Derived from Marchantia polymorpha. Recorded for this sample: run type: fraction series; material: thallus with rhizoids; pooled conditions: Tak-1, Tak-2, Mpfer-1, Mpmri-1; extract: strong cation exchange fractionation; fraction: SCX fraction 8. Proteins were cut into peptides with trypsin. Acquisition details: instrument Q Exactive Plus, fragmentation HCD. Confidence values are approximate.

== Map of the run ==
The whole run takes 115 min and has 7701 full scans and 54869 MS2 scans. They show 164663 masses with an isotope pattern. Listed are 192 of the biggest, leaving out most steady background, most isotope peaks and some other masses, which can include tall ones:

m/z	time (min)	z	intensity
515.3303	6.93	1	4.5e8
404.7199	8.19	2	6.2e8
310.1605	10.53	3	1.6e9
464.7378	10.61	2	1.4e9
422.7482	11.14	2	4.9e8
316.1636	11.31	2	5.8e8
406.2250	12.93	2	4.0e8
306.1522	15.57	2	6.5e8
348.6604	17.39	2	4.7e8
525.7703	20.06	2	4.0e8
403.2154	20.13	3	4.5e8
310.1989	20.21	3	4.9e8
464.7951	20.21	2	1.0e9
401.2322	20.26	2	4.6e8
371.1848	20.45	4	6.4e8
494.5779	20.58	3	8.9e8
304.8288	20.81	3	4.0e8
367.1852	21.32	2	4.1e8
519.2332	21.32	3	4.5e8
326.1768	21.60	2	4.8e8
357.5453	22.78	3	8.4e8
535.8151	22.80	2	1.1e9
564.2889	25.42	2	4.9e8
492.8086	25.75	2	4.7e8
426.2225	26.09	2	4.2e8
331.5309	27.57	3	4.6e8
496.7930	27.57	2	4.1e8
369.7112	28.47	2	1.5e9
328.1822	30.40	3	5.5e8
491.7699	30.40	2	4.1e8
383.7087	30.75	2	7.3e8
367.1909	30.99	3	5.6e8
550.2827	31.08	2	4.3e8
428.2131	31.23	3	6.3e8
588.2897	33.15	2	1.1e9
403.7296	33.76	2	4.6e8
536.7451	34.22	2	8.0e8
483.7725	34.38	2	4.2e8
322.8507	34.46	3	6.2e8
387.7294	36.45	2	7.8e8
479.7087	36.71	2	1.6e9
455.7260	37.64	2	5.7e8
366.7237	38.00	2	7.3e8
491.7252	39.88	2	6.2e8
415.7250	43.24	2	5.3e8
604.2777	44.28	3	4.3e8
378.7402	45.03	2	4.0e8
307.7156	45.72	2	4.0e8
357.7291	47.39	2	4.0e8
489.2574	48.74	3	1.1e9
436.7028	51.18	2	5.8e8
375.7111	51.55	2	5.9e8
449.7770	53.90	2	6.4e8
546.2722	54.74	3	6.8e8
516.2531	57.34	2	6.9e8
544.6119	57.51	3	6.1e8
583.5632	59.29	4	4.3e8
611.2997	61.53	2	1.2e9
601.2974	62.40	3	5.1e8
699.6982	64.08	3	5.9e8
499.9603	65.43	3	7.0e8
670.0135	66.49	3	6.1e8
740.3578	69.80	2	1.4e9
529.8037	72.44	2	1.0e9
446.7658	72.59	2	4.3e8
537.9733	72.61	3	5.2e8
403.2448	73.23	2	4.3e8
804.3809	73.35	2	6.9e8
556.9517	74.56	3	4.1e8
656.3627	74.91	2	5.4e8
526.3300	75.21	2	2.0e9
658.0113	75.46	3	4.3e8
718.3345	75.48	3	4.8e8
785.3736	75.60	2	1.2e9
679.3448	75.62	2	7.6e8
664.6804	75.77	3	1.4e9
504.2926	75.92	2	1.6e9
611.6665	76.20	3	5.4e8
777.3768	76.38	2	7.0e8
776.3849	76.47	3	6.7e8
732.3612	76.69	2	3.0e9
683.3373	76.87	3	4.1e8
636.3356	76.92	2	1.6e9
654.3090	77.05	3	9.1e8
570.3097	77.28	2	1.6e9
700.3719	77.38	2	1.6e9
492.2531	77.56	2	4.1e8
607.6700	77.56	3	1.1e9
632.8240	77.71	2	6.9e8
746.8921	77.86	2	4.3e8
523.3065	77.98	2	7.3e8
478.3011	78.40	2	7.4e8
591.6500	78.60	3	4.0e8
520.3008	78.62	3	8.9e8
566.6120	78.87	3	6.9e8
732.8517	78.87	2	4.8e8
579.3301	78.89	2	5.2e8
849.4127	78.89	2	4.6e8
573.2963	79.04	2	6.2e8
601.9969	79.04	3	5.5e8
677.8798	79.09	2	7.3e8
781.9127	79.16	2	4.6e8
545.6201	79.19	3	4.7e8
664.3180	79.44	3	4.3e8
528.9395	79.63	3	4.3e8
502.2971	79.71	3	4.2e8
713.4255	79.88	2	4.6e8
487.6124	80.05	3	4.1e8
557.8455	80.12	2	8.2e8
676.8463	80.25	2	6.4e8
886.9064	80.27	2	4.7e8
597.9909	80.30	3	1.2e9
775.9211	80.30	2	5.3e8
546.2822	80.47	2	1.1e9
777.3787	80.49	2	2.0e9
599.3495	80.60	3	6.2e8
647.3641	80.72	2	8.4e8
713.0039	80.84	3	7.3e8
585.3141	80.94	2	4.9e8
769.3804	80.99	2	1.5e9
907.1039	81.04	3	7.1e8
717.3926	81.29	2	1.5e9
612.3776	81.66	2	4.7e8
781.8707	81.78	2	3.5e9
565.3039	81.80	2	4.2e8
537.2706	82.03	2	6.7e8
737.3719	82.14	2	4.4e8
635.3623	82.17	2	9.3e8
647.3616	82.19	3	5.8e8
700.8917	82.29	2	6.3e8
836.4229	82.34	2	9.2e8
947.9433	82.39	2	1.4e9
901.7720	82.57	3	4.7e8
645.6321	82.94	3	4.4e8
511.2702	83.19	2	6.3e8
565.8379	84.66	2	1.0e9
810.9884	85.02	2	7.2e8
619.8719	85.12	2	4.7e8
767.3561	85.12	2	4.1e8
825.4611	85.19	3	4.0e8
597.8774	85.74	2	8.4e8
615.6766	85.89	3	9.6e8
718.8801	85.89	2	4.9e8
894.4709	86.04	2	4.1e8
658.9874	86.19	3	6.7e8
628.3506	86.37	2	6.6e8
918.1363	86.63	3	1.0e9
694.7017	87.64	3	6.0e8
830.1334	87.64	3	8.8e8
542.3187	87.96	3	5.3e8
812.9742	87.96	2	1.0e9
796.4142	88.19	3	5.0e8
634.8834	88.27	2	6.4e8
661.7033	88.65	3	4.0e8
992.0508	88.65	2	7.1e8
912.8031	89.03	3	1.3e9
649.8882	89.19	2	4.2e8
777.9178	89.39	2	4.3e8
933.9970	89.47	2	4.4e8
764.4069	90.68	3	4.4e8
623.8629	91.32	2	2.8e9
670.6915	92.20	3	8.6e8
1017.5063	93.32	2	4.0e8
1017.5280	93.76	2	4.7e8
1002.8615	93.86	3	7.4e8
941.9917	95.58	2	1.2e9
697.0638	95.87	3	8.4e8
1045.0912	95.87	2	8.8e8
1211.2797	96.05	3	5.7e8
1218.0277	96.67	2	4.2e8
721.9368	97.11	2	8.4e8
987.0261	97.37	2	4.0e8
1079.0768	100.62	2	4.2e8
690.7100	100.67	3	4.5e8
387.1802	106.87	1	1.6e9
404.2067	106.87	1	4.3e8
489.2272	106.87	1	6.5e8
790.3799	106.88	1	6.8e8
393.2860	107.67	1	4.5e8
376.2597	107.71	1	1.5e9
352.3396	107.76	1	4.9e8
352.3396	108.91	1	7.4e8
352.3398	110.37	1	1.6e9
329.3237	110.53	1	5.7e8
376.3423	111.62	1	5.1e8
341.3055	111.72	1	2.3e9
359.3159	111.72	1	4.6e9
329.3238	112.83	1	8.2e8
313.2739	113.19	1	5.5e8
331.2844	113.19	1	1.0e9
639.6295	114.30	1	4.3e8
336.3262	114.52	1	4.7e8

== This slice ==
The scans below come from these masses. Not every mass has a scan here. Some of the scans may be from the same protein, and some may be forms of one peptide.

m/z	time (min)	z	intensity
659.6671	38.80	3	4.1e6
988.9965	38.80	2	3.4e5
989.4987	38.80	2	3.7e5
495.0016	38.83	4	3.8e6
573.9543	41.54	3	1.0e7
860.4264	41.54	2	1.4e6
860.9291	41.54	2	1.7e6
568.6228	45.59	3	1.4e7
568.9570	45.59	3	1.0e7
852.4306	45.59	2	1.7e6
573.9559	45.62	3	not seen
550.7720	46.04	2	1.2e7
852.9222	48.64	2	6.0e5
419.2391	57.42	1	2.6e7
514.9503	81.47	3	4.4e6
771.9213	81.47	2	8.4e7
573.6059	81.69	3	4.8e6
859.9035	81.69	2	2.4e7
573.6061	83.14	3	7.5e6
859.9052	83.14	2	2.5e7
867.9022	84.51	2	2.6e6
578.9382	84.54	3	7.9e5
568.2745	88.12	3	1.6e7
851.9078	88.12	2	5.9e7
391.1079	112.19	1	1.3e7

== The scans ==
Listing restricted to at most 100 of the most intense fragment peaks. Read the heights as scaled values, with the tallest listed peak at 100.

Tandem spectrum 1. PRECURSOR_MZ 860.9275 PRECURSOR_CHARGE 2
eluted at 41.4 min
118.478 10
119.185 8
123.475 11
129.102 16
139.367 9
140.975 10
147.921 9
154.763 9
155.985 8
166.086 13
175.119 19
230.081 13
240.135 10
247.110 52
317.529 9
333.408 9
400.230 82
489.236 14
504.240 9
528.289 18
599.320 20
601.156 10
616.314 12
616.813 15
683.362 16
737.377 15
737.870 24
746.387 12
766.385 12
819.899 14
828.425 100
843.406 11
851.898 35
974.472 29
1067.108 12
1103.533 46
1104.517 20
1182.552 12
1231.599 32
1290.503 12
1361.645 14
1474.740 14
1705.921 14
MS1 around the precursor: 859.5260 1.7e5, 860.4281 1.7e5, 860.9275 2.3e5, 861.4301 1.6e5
Match: VM(+15.99)IEKENNFAQPGAR as its M+1 isotope
Est. probability: 99%
Not ruled out: none
From: Catalase (AXG93_3415s1390, A0A176WER9)
Matched peaks: 828.425: precursor-CH4SO++; 400.230: y4; 247.110: b2; 1103.533: y10; 851.898: precursor-NH3++; 1231.599: y11; 974.472: b8; 1104.517: b9-NH3; 599.320: y6; 175.119: y1; 528.289: y5; 737.377: y13++; 616.813: y11++ isotope; 489.236: b4; 746.387: b6; 616.314: y11++; 843.406: b7-NH3

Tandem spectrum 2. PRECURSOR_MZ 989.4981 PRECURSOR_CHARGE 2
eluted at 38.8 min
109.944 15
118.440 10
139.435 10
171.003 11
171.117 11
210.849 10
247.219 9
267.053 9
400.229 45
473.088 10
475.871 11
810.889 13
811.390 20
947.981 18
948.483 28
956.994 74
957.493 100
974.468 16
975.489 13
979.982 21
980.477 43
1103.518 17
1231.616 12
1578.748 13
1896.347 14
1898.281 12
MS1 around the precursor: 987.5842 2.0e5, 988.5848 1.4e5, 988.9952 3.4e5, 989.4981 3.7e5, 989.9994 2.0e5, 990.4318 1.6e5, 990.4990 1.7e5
Match: EKVM(+15.99)IEKENNFAQPGAR as its M+1 isotope
Est. probability: 90%
Not ruled out: none
From: Catalase (AXG93_3415s1390, A0A176WER9)
Matched peaks: 957.493: precursor-CH4SO++ isotope; 956.994: precursor-CH4SO++; 400.229: y4; 980.477: precursor-NH3++; 979.982: precursor-H2O++; 811.390: y14++ isotope; 1103.518: y10; 974.468: y9; 810.889: y14++

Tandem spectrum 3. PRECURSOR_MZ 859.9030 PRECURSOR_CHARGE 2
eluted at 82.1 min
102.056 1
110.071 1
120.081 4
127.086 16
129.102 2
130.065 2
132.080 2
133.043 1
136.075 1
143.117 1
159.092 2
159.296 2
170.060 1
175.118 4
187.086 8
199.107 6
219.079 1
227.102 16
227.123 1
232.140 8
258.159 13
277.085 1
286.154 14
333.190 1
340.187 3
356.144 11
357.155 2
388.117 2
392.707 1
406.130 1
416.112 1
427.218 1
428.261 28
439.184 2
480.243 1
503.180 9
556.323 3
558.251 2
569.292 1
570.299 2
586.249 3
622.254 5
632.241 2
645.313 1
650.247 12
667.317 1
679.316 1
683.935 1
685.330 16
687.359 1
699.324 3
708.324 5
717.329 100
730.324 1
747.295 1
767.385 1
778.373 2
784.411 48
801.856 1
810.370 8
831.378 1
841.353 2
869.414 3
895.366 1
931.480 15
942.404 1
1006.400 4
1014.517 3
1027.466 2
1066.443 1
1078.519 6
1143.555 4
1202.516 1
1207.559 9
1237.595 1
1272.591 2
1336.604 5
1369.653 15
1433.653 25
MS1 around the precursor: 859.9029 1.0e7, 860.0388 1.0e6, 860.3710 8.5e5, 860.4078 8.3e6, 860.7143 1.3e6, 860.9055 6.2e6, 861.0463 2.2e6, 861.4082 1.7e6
Match: VWPEEM(+15.99)FPMQPVGR
Est. probability: 99%
Not ruled out: none
From: Catalase (AXG93_3415s1390, A0A176WER9)
Matched peaks: 717.329: y12++; 784.411: y7; 428.261: y4; 1433.653: y12; 227.102: int(PE); 685.330: y12-CH4SO++; 931.480: y8; 1369.653: y12-CH4SO; 286.154: b2; 258.159: a2; 650.247: int(PEEM(+15.99)F); 356.144: int(PEE); 1207.559: y10; 503.180: int(PEEM(+15.99)); 810.370: y13++; 232.140: y2; 199.107: int(PE-CO); 1078.519: y9; 1336.604: y11; 708.324: y12-H2O++; 1143.555: y10-CH4SO; 175.118: y1; 120.081: imm(F); 1014.517: y9-CH4SO; 556.323: y5; 159.092: imm(W); 778.373: y13-CH4SO++; 388.117: int(EEM(+15.99)-H2O); 687.359: y6; 102.056: imm(E); 767.385: y7-NH3; 406.130: int(EEM(+15.99)); 392.707: y7++; 277.085: int(EM(+15.99)); 801.856: y13-NH3++; 747.295: int(PEEM(+15.99)FP)

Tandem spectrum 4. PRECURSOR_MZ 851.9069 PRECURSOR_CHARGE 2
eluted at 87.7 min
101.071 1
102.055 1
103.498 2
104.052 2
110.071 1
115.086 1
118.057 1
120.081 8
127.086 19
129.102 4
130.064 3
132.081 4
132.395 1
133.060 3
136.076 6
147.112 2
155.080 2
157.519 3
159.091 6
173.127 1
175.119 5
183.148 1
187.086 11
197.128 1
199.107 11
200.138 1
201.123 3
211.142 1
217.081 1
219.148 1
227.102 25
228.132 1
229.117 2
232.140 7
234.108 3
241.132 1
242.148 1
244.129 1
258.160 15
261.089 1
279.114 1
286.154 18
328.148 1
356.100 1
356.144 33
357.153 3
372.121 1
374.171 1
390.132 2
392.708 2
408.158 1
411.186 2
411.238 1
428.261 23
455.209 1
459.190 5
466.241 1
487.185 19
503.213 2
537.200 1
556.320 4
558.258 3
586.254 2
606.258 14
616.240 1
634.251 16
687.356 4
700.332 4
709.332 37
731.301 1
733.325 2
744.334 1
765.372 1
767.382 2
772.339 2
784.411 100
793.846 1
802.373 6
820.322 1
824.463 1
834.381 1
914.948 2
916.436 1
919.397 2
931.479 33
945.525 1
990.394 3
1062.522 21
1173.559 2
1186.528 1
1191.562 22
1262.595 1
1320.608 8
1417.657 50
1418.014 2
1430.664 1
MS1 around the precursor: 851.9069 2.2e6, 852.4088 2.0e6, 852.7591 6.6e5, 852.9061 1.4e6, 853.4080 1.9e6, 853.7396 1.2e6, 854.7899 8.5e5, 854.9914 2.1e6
Relative to scan 3, this peptide measures about 15.99 Da lighter. Shared peaks include scan 3's y1, y2, y4, y5, y6, y7, y7++ and y8. Moved by the same mass, divided by the ion's charge: that scan's y9 to 1062.522, y10 to 1191.562, y11 to 1320.608, y12 to 1417.657, y12++ to 709.332.
Match: VWPEEMFPMQPVGR
Est. probability: 99%
Not ruled out: none
From: Catalase (AXG93_3415s1390, A0A176WER9)
Matched peaks: 784.411: y7; 1417.657: y12; 709.332: y12++; 931.479: y8; 356.144: int(PEE); 227.102: int(PE); 428.261: y4; 1191.562: y10; 1062.522: y9; 487.185: int(PEEM); 286.154: b2; 634.251: int(PEEMF); 258.160: a2; 199.107: int(PE-CO); 1320.608: y11; 120.081: imm(F); 232.140: y2; 159.091: imm(W); 802.373: y13++; 175.119: y1; 556.320: y5; 687.356: y6; 700.332: y12-H2O++; 919.397: b7; 1173.559: y10-H2O; 772.339: b6; 767.382: y7-NH3; 104.052: imm(M); 392.708: y7++; 390.132: int(EEM); 466.241: y8++; 101.071: imm(Q); 261.089: int(EM); 408.158: int(EMF); 372.121: int(EEM-H2O); 744.334: a6; 411.238: y4-NH3; 537.200: int(EEMF); 102.055: imm(E); 731.301: int(PEEMFP); 279.114: int(MF); 197.128: int(PV)

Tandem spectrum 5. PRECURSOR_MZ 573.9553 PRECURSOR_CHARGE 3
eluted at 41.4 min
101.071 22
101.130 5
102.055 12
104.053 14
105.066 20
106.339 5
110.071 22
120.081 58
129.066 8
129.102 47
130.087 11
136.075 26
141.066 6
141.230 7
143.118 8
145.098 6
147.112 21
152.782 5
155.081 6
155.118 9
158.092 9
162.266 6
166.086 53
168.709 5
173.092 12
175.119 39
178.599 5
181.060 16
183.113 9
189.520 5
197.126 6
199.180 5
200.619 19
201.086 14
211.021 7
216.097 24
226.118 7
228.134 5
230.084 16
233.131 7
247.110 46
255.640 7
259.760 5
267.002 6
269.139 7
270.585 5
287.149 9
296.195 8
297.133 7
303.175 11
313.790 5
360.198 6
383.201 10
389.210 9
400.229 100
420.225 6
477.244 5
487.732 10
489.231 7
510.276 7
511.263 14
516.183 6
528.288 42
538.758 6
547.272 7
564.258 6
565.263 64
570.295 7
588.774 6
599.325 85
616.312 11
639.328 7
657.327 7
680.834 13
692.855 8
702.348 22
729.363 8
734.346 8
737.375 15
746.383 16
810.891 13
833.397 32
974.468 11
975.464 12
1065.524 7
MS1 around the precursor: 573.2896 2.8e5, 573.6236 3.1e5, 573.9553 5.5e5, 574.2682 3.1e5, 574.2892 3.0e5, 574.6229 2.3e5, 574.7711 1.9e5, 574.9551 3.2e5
Match: VM(+15.99)IEKENNFAQPGAR
Est. probability: 99%
Not ruled out: none
From: Catalase (AXG93_3415s1390, A0A176WER9)
Matched peaks: 400.229: y4; 599.325: y6; 120.081: imm(F); 247.110: b2; 528.288: y5; 175.119: y1; 101.071: imm(Q); 200.619: y4++; 737.375: y13++; 104.053: imm(M); 511.263: y5-NH3; 810.891: y14++; 680.834: y12++; 975.464: b8 isotope; 102.055: imm(E); 974.468: b8; 303.175: y3; 616.312: y11++; 487.732: b8++; 383.201: y4-NH3; 158.092: y1-NH3; 183.113: b2-CH4SO; 296.195: b3-CH4SO; 129.066: int(GA); 226.118: int(QP); 489.231: b4; 360.198: b3; 155.081: int(PG)

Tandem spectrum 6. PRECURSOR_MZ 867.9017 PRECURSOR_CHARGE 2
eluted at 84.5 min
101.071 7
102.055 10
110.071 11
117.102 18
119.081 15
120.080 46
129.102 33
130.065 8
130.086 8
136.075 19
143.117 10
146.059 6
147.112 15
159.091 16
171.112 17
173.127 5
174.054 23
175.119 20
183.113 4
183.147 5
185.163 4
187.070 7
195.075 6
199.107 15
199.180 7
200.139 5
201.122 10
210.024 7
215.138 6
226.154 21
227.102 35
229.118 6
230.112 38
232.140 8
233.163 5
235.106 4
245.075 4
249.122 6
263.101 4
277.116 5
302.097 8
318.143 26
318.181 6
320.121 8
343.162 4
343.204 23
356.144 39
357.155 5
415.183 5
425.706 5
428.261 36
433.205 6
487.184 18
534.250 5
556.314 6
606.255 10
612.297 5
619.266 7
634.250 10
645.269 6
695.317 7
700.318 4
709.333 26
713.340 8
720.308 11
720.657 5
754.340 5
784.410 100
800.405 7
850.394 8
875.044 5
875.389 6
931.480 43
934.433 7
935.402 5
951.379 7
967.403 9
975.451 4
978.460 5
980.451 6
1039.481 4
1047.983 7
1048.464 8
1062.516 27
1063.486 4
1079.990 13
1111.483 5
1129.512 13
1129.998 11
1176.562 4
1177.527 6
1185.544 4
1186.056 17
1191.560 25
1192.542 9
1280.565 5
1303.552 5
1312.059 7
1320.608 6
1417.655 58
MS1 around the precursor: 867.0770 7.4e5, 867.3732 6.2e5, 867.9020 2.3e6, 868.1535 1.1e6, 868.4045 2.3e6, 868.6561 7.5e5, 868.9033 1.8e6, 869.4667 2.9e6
Against scan 4, this peptide measures about 31.99 Da heavier. The peaks in common include scan 4's y5, y7, y8, y9, y10, y11, y12 and y12++. Moved by the same mass: scan 4's b2 to 318.143, b7 to 951.379.
Match: VW(+31.99)PEEMFPMQPVGR
Est. probability: 90%
Not ruled out: none
From: Catalase (AXG93_3415s1390, A0A176WER9)
Matched peaks: 784.410: y7; 1417.655: y12; 120.080: imm(F); 931.480: y8; 356.144: int(PEE); 428.261: y4; 1062.516: y9; 709.333: y12++; 318.143: b2; 1191.560: y10; 175.119: y1; 487.184: int(PEEM); 159.091: imm(W); 634.250: int(PEEMF); 102.055: imm(E); 232.140: y2; 951.379: b7; 101.071: imm(Q); 556.314: y5; 1320.608: y11; 357.155: int(PMQ); 700.318: y12-H2O++

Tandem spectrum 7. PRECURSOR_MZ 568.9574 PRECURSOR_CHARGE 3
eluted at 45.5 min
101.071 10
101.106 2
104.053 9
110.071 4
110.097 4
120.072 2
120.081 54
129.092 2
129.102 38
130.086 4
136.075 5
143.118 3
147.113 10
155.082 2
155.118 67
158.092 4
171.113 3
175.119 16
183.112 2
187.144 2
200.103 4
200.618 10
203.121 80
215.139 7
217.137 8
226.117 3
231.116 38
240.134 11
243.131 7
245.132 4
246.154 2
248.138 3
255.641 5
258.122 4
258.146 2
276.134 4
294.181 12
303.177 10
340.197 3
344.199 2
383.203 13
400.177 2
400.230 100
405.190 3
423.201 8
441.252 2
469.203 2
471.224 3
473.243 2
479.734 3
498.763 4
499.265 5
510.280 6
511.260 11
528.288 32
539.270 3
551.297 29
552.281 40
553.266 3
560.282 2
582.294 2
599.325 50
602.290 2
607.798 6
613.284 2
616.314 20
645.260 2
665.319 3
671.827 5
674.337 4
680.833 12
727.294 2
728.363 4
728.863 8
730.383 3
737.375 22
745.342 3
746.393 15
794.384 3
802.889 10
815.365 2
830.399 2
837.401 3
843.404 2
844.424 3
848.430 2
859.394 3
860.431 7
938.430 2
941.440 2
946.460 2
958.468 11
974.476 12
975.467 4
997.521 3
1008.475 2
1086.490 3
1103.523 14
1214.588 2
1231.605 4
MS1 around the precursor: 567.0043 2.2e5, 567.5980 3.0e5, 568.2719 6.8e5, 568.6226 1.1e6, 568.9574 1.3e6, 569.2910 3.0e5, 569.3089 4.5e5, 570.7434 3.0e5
Match: VMIEKENNFAQPGAR as its M+1 isotope
Est. probability: 99%
Not ruled out: none
From: Catalase (AXG93_3415s1390, A0A176WER9)
Matched peaks: 400.230: y4; 203.121: a2; 120.081: imm(F); 599.325: y6; 231.116: b2; 528.288: y5; 737.375: y13++; 616.314: y11++; 175.119: y1; 746.393: y7; 1103.523: y10; 383.203: y4-NH3; 974.476: y9; 680.833: y12++; 958.468: b8; 511.260: y5-NH3; 240.134: int(EK-H2O); 303.177: y3; 200.618: y4++; 101.071: imm(Q); 802.889: y14++; 104.053: imm(M); 728.863: y13-NH3++; 217.137: int(MI-CO); 243.131: int(IE); 215.139: int(IE-CO); 860.431: y8; 607.798: y11-NH3++; 671.827: y12-H2O++; 1231.605: y11; 245.132: int(MI); 728.363: y13-H2O++; 200.103: int(AQ); 158.092: y1-NH3; 844.424: b7; 226.117: int(QP); 1086.490: y10-NH3; 479.734: b8++; 730.383: b6; 794.384: y14-NH3++; 553.266: b9++; 471.224: b8-NH3++; 582.294: y6-NH3; 258.146: int(EK); 1214.588: y11-NH3; 843.404: y8-NH3; 246.154: y2; 473.243: b4; 941.440: b8-NH3; 344.199: b3; 155.082: int(PG); 101.106: imm(K)

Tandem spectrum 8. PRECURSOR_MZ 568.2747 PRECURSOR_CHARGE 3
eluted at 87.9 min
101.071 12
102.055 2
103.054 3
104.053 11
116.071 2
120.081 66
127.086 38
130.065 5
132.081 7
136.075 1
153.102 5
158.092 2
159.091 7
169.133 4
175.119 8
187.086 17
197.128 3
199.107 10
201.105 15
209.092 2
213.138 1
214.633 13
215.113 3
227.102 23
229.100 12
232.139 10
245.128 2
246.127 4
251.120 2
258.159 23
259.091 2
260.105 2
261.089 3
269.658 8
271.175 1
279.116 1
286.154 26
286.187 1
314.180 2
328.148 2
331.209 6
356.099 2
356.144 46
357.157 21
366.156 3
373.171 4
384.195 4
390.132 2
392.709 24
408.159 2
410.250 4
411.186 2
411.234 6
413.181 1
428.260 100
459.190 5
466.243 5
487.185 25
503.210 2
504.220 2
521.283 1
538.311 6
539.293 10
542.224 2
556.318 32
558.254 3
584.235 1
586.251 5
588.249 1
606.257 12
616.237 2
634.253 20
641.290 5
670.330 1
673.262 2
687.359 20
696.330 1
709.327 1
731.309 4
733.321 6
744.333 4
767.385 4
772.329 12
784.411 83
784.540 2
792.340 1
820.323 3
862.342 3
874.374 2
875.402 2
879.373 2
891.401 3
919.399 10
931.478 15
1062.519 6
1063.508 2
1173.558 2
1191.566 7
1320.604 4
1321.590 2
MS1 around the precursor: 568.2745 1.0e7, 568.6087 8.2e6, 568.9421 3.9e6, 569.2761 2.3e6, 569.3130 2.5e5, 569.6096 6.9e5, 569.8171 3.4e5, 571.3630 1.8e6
The same neutral mass as scan 4, in a different charge state and at about the same time. Recurring here: scan 4's y7, y7++, y8, y8++, y9, y10, y11 and y12++.
Match: VWPEEMFPMQPVGR
Est. probability: 99%
Not ruled out: none
From: Catalase (AXG93_3415s1390, A0A176WER9)
Matched peaks: 428.260: y4; 784.411: y7; 120.081: imm(F); 356.144: int(PEE); 556.318: y5; 286.154: b2; 487.185: int(PEEM); 392.709: y7++; 258.159: a2; 227.102: int(PE); 357.157: int(PMQ); 634.253: int(PEEMF); 687.359: y6; 931.478: y8; 201.105: int(PM-CO); 214.633: y4++; 772.329: b6; 229.100: int(PM); 101.071: imm(Q); 104.053: imm(M); 539.293: y5-NH3; 232.139: y2; 199.107: int(PE-CO); 919.399: b7; 175.119: y1; 1191.566: y10; 159.091: imm(W); 1062.519: y9; 411.234: y4-NH3; 331.209: y3; 641.290: b5; 466.243: y8++; 1320.604: y11; 767.385: y7-NH3; 731.309: int(PEEMFP); 744.333: a6; 169.133: int(PV-CO); 410.250: y4-H2O; 384.195: y7-NH3++; 891.401: a7; 215.113: y2-NH3; 197.128: int(PV); 261.089: int(EM); 542.224: int(WPEE); 260.105: int(MQ); 390.132: int(EEM); 245.128: int(FP); 259.091: int(EE); 102.055: imm(E); 408.159: int(EMF); 158.092: y1-NH3; 314.180: y3-NH3; 1173.558: y10-H2O; 209.092: int(PE-H2O); 251.120: int(MF-CO); 670.330: y6-NH3; 279.116: int(MF); 709.327: y12++; 413.181: int(WPE)

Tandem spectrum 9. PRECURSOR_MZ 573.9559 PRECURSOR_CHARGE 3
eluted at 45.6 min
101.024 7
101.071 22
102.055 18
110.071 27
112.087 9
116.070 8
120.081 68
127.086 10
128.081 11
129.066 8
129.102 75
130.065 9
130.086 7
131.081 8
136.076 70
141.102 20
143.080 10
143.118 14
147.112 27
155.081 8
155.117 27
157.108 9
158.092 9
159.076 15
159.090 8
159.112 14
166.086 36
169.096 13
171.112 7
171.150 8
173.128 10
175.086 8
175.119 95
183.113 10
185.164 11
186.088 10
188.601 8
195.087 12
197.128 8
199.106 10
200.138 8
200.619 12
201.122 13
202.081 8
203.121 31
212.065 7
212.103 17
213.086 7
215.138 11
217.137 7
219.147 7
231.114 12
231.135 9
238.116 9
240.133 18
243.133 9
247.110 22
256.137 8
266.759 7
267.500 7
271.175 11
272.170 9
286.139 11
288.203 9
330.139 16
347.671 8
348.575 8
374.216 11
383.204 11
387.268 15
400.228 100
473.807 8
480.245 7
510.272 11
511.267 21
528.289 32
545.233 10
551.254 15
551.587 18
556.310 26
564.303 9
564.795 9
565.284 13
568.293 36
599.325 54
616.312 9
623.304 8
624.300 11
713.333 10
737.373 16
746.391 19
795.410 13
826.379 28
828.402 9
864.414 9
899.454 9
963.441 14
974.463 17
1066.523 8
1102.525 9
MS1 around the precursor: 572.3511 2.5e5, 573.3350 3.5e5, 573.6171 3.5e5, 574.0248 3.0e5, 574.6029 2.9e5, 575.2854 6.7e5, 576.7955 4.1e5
The same precursor as scan 5, but 4 min later. Shared peaks include that scan's b8, y1, y4, y4++, y5, y6, y11++ and y13++.
Match: VM(+15.99)IEKENNFAQPGAR
Est. probability: 99%
Not ruled out: none
From: Catalase (AXG93_3415s1390, A0A176WER9)
Matched peaks: 400.228: y4; 175.119: y1; 120.081: imm(F); 599.325: y6; 528.289: y5; 101.071: imm(Q); 247.110: b2; 511.267: y5-NH3; 746.391: y7; 102.055: imm(E); 974.463: b8; 737.373: y13++; 200.619: y4++; 383.204: y4-NH3; 183.113: b2-CH4SO; 112.087: imm(R-NH3); 157.108: y1-H2O; 616.312: y11++; 158.092: y1-NH3; 256.137: y5-NH3++

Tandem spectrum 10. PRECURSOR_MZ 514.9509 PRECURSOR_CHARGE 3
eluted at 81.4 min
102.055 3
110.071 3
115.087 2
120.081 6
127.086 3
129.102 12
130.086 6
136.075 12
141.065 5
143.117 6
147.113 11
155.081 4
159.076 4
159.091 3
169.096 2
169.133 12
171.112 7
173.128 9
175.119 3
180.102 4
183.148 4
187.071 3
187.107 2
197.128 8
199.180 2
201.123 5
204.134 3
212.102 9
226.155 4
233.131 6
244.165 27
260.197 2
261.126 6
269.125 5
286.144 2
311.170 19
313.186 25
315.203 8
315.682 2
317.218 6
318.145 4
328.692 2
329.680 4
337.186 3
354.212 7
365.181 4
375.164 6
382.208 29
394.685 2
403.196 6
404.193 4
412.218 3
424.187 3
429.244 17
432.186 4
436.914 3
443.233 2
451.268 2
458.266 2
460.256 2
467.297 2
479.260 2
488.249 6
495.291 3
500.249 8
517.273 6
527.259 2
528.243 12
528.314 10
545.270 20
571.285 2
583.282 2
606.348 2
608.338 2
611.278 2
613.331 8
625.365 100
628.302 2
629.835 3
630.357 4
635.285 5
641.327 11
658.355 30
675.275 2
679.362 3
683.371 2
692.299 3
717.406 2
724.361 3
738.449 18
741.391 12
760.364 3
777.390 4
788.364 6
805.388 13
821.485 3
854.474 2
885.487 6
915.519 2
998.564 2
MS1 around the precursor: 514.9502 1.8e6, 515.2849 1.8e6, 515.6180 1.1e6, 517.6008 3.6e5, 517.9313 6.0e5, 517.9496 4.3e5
Match: LGPNYLM(+15.99)LPVNAPK
Est. probability: 99%
Not ruled out: none
From: Catalase (AXG93_3415s1390, A0A176WER9)
Matched peaks: 625.365: y6; 658.355: b6; 382.208: b4; 244.165: y2; 313.186: y6++; 545.270: b5; 311.170: int(PVN); 738.449: y7; 429.244: y4; 805.388: b7; 528.243: b5-NH3; 129.102: y1-H2O; 136.075: imm(Y); 169.133: int(PV-CO); 741.391: b7-CH4SO; 641.327: b6-NH3; 147.113: y1; 528.314: y5; 212.102: int(PN); 197.128: int(PV); 315.203: y3; 354.212: a4; 171.112: b2; 488.249: int(PNYL); 375.164: int(PNY); 517.273: a5; 143.117: a2; 788.364: b7-NH3; 233.131: int(LM(+15.99)-CO); 261.126: int(LM(+15.99)); 885.487: y8; 130.086: y1-NH3; 635.285: int(PNYLM(+15.99)); 269.125: int(GPN); 226.155: y2-H2O; 365.181: b4-NH3; 432.186: int(GPNY); 777.390: a7; 155.081: int(GP); 630.357: a6; 821.485: y8-CH4SO; 424.187: int(YLM(+15.99)); 412.218: y4-NH3; 127.086: int(GP-CO); 854.474: b8-CH4SO; 608.338: y6-NH3; 479.260: int(PVNAP); 998.564: y9; 169.096: int(AP); 527.259: b5-H2O

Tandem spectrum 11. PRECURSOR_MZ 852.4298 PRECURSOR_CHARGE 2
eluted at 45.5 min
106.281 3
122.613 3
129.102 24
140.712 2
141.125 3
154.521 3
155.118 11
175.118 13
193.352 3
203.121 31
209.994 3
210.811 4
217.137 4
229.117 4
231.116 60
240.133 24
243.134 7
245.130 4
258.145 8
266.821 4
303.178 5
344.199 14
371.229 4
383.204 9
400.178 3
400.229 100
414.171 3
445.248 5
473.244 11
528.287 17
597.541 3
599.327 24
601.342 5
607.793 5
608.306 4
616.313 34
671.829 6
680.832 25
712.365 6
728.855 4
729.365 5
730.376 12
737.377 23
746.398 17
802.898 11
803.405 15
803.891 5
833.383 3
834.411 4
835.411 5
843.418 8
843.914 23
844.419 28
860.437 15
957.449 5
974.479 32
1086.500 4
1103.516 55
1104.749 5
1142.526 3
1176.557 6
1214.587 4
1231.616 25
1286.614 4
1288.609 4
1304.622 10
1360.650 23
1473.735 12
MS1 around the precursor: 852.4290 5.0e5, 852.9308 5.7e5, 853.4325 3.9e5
Compared with scan 5, the neutral mass is about 16.00 Da lighter. Shared peaks include that scan's y1, y3, y4, y5, y6, y11++, y12++ and y13++. Shifted by that mass, divided by the ion's charge: scan 5's b2 to 231.116, b3 to 344.199, b4 to 473.244, y14++ to 802.898.
Match: VMIEKENNFAQPGAR
Est. probability: 99%
Not ruled out: none
From: Catalase (AXG93_3415s1390, A0A176WER9)
Matched peaks: 400.229: y4; 231.116: b2; 1103.516: y10; 616.313: y11++; 974.479: y9; 203.121: a2; 844.419: b7; 1231.616: y11; 680.832: y12++; 599.327: y6; 240.133: int(EK-H2O); 737.377: y13++; 843.914: precursor-NH3++; 1360.650: y12; 528.287: y5; 746.398: y7; 860.437: y8; 803.405: y14++ isotope; 344.199: b3; 175.118: y1; 730.376: b6; 1473.735: y13; 473.244: b4; 802.898: y14++; 1304.622: b11; 383.204: y4-NH3; 843.418: precursor-H2O++; 258.145: int(EK); 243.134: int(IE); 671.829: y12-H2O++; 1176.557: b10; 712.365: b6-H2O; 303.178: y3; 607.793: y11-NH3++; 957.449: y9-NH3; 601.342: b5; 729.365: y7-NH3; 445.248: a4; 728.855: y13-NH3++; 245.130: int(MI); 1086.500: y10-NH3; 371.229: int(IEK); 1214.587: y11-NH3; 217.137: int(MI-CO); 1286.614: b11-H2O

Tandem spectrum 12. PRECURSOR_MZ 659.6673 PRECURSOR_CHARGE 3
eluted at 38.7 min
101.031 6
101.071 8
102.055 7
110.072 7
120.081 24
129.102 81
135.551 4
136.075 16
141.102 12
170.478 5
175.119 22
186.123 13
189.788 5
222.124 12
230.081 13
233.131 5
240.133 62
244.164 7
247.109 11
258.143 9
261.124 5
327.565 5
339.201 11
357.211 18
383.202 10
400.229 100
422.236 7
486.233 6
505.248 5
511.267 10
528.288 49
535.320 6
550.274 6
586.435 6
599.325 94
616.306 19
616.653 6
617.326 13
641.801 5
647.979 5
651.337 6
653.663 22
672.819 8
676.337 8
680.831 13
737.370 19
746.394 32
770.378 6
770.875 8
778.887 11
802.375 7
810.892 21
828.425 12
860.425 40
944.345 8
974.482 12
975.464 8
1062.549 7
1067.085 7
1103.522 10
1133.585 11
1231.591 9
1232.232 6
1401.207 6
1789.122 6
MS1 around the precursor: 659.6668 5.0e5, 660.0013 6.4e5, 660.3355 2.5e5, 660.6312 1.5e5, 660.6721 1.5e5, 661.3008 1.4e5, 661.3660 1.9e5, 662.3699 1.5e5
Relative to scan 9, this peptide measures about 257.13 Da heavier. Recurring here: that scan's y1, y4, y5, y6, y7 and y13++. Moved by the same mass: that scan's b8 to 1231.591 (b10 here).
Match: EKVM(+15.99)IEKENNFAQPGAR
Est. probability: 99%
Not ruled out: none
From: Catalase (AXG93_3415s1390, A0A176WER9)
Matched peaks: 400.229: y4; 599.325: y6; 240.133: b2-H2O; 528.288: y5; 860.425: y8; 746.394: y7; 120.081: imm(F); 653.663: precursor-H2O+++; 175.119: y1; 810.892: y14++; 616.306: b10++; 737.370: y13++; 357.211: b3; 680.831: y12++; 617.326: b5; 974.482: y9; 339.201: b3-H2O; 247.109: int(VM(+15.99)); 1103.522: y10; 383.202: y4-NH3; 511.267: y5-NH3; 1231.591: b10; 258.143: b2; 101.071: imm(Q); 802.375: y14-NH3++; 102.055: a1; 486.233: b4-H2O; 616.653: y16+++; 550.274: b9-H2O++; 233.131: int(M(+15.99)I-CO); 261.124: int(M(+15.99)I)

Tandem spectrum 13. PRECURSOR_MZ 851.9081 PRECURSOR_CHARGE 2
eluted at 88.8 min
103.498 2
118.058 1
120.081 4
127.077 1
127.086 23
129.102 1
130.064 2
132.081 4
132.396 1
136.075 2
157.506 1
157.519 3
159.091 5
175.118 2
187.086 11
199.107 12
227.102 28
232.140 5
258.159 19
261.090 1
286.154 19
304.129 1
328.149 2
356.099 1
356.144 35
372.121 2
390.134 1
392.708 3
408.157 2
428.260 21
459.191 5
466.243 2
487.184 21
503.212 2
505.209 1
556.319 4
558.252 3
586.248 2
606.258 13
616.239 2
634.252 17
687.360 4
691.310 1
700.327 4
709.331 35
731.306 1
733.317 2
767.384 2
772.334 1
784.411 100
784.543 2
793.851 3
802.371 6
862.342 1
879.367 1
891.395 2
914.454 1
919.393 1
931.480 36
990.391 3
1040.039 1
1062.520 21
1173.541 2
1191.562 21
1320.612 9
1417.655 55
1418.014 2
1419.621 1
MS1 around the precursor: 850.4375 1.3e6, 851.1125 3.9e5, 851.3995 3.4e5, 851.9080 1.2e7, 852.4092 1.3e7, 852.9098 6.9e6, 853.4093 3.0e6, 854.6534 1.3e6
The same neutral mass as scan 8, in a different charge state. Shared peaks include scan 8's y7, y7++, y8, y8++, y9, y10, y11 and y12++.
Match: VWPEEMFPMQPVGR
Est. probability: 99%
Not ruled out: none
From: Catalase (AXG93_3415s1390, A0A176WER9)
Matched peaks: 784.411: y7; 1417.655: y12; 931.480: y8; 356.144: int(PEE); 709.331: y12++; 227.102: int(PE); 487.184: int(PEEM); 428.260: y4; 1191.562: y10; 1062.520: y9; 286.154: b2; 258.159: a2; 634.252: int(PEEMF); 199.107: int(PE-CO); 1320.612: y11; 802.371: y13++; 159.091: imm(W); 232.140: y2; 700.327: y12-H2O++; 687.360: y6; 556.319: y5; 120.081: imm(F); 793.851: y13-NH3++; 392.708: y7++; 175.118: y1; 767.384: y7-NH3; 466.243: y8++; 1173.541: y10-H2O; 408.157: int(EMF); 372.121: int(EEM-H2O); 390.134: int(EEM); 919.393: b7; 731.306: int(PEEMFP); 914.454: y8-NH3; 261.090: int(EM); 772.334: b6; 505.209: int(EMFP)

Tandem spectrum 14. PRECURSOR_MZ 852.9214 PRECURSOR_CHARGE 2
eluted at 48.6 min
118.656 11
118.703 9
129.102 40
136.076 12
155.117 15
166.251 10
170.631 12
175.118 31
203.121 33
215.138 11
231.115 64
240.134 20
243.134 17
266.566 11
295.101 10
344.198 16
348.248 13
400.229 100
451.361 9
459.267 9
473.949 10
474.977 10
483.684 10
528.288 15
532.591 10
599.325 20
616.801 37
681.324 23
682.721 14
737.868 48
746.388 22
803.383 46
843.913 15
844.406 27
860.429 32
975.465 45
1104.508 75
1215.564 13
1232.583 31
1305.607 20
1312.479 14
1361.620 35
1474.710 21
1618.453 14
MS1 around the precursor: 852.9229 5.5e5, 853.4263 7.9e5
Against scan 11, the neutral mass is about 0.98 Da heavier. Shared peaks include scan 11's b2, b3, y1, y4, y5, y6, y7 and y8. Shifted by that mass, divided by the ion's charge: that scan's b11 to 1305.607, y9 to 975.465, y10 to 1104.508, y11 to 1232.583, y11++ to 616.801.
Match: VMIEKEN(+0.98)NFAQPGAR
Est. probability: 90%
Not ruled out: VMIEKENN(+0.98)FAQPGAR (5%)
The peaks do not settle the modification site.
From: Catalase (AXG93_3415s1390, A0A176WER9)
Matched peaks (best match): 400.229: y4; 1104.508: y10; 231.115: b2; 737.868: y13++; 803.383: y14++; 975.465: y9; 616.801: y11++; 1361.620: y12; 203.121: a2; 860.429: y8; 1232.583: y11; 175.118: y1; 844.406: precursor-NH3++; 681.324: y12++; 746.388: y7; 1474.710: y13; 599.325: y6; 1305.607: b11; 243.134: int(IE); 344.198: b3; 843.913: precursor-H2O++; 528.288: y5; 1215.564: y11-NH3; 215.138: int(IE-CO)

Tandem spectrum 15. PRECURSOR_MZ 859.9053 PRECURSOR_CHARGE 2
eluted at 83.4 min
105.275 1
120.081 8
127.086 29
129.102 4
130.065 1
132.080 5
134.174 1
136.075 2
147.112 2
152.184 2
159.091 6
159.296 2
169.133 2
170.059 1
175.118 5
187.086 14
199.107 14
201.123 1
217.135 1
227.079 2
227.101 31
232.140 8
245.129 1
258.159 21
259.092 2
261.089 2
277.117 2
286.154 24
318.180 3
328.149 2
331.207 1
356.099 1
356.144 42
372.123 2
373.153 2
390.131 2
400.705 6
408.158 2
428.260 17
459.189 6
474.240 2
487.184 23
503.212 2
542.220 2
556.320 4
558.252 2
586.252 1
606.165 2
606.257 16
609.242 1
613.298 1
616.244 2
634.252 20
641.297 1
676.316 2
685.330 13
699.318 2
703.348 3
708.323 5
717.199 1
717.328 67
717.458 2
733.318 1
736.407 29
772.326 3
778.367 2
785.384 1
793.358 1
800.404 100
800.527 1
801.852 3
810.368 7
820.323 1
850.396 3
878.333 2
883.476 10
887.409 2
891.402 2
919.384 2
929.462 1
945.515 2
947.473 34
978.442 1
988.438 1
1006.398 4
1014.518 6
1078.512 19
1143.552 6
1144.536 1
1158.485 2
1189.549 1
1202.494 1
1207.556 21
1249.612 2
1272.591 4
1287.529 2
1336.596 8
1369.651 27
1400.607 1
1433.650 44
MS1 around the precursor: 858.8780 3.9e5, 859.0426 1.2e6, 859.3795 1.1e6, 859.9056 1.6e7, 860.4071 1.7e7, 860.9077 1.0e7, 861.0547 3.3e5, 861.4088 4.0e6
The same precursor as scan 3. A modification may sit on another residue here, which would move the fragments between the two sites. Recurring here: scan 3's y4, y5, y9, y10, y11, y12, y12++ and y13++.
Match: VWPEEMFPM(+15.99)QPVGR
Est. probability: 99%
Not ruled out: none
From: Catalase (AXG93_3415s1390, A0A176WER9)
Matched peaks: 800.404: y7; 717.328: y12++; 1433.650: y12; 356.144: int(PEE); 947.473: y8; 227.101: int(PE); 736.407: y7-CH4SO; 1369.651: y12-CH4SO; 286.154: b2; 487.184: int(PEEM); 1207.556: y10; 258.159: a2; 634.252: int(PEEMF); 1078.512: y9; 428.260: y4; 199.107: int(PE-CO); 685.330: y12-CH4SO++; 883.476: y8-CH4SO; 1336.596: y11; 232.140: y2; 120.081: imm(F); 810.368: y13++; 1014.518: y9-CH4SO; 1143.552: y10-CH4SO; 400.705: y7++; 159.091: imm(W); 175.118: y1; 708.323: y12-H2O++; 1272.591: y11-CH4SO; 556.320: y5; 703.348: y6; 772.326: b6; 801.852: y13-NH3++; 390.131: int(EEM); 373.153: int(PM(+15.99)Q); 474.240: y8++; 778.367: y13-CH4SO++; 259.092: int(EE); 261.089: int(EM); 372.123: int(EEM-H2O); 542.220: int(WPEE); 408.158: int(EMF); 245.129: int(FP); 1189.549: y10-H2O; 331.207: y3

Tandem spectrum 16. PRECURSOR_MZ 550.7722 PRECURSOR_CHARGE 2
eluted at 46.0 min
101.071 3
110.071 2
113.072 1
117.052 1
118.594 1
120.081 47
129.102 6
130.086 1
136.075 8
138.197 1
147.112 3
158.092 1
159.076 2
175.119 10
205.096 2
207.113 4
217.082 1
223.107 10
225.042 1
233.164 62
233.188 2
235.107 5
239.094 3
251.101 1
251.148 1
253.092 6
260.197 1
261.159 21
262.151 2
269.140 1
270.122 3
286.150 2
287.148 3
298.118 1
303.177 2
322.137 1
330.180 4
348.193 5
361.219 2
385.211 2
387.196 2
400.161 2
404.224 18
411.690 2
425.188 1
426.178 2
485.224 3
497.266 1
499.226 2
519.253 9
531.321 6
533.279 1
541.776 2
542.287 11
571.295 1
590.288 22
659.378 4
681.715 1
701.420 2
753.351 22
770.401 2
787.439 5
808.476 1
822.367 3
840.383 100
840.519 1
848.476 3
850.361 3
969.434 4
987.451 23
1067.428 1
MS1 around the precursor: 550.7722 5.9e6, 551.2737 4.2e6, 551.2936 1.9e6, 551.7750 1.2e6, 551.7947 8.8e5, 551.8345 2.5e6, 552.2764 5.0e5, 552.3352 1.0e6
Match: IFSYADTQR
Est. probability: 99%
Not ruled out: none
From: Catalase (AXG93_3415s1390, A0A176WER9)
Matched peaks: 840.383: y7; 233.164: a2; 120.081: imm(F); 987.451: y8; 590.288: y5; 753.351: y6; 261.159: b2; 404.224: y3; 223.107: int(SY-CO); 175.119: y1; 519.253: y4; 136.075: imm(Y); 235.107: int(FS); 348.193: b3; 969.434: y8-H2O; 207.113: int(FS-CO); 330.180: b3-H2O; 101.071: imm(Q); 822.367: y7-H2O; 485.224: y8-H2O++; 411.690: y7-H2O++; 286.150: y2-NH3; 303.177: y2; 387.196: y3-NH3; 322.137: int(SYA); 251.101: int(SY); 217.082: int(DT); 158.092: y1-NH3

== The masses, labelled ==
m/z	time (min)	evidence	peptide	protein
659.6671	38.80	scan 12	EKVM(+15.99)IEKENNFAQPGAR	Catalase (A0A176WER9)
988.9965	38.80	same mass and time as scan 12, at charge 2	EKVM(+15.99)IEKENNFAQPGAR	Catalase (A0A176WER9)
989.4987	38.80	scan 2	EKVM(+15.99)IEKENNFAQPGAR as its M+1 isotope	Catalase (A0A176WER9)
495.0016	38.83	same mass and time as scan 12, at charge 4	EKVM(+15.99)IEKENNFAQPGAR	Catalase (A0A176WER9)
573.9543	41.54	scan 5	VM(+15.99)IEKENNFAQPGAR	Catalase (A0A176WER9)
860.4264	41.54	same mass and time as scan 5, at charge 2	VM(+15.99)IEKENNFAQPGAR	Catalase (A0A176WER9)
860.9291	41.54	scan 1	VM(+15.99)IEKENNFAQPGAR as its M+1 isotope	Catalase (A0A176WER9)
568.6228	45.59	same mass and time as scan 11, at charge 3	VMIEKENNFAQPGAR	Catalase (A0A176WER9)
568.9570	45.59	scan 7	VMIEKENNFAQPGAR as its M+1 isotope	Catalase (A0A176WER9)
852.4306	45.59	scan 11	VMIEKENNFAQPGAR	Catalase (A0A176WER9)
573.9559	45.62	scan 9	VM(+15.99)IEKENNFAQPGAR	Catalase (A0A176WER9)
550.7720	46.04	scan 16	IFSYADTQR	Catalase (A0A176WER9)
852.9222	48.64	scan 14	VMIEKEN(+0.98)NFAQPGAR (site uncertain)	Catalase (A0A176WER9)
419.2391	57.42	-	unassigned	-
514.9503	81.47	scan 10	LGPNYLM(+15.99)LPVNAPK	Catalase (A0A176WER9)
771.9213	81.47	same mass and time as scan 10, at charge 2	LGPNYLM(+15.99)LPVNAPK	Catalase (A0A176WER9)
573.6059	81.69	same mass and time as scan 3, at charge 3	VWPEEM(+15.99)FPMQPVGR	Catalase (A0A176WER9)
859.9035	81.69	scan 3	VWPEEM(+15.99)FPMQPVGR	Catalase (A0A176WER9)
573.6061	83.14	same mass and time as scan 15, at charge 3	VWPEEMFPM(+15.99)QPVGR	Catalase (A0A176WER9)
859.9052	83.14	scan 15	VWPEEMFPM(+15.99)QPVGR	Catalase (A0A176WER9)
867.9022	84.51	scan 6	VW(+31.99)PEEMFPMQPVGR	Catalase (A0A176WER9)
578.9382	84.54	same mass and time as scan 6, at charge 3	VW(+31.99)PEEMFPMQPVGR	Catalase (A0A176WER9)
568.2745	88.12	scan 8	VWPEEMFPMQPVGR	Catalase (A0A176WER9)
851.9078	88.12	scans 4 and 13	VWPEEMFPMQPVGR	Catalase (A0A176WER9)
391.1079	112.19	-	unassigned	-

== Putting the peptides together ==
- Scans 1, 2, 3, 4, 5, 6, 7, 8, 9, 10, 11, 12, 13, 14, 15 and 16: 5 peptides of Catalase (AXG93_3415s1390, A0A176WER9). These scans cover residues 357-370, 410-418, 421-434 and 483-499 of its 557 residues.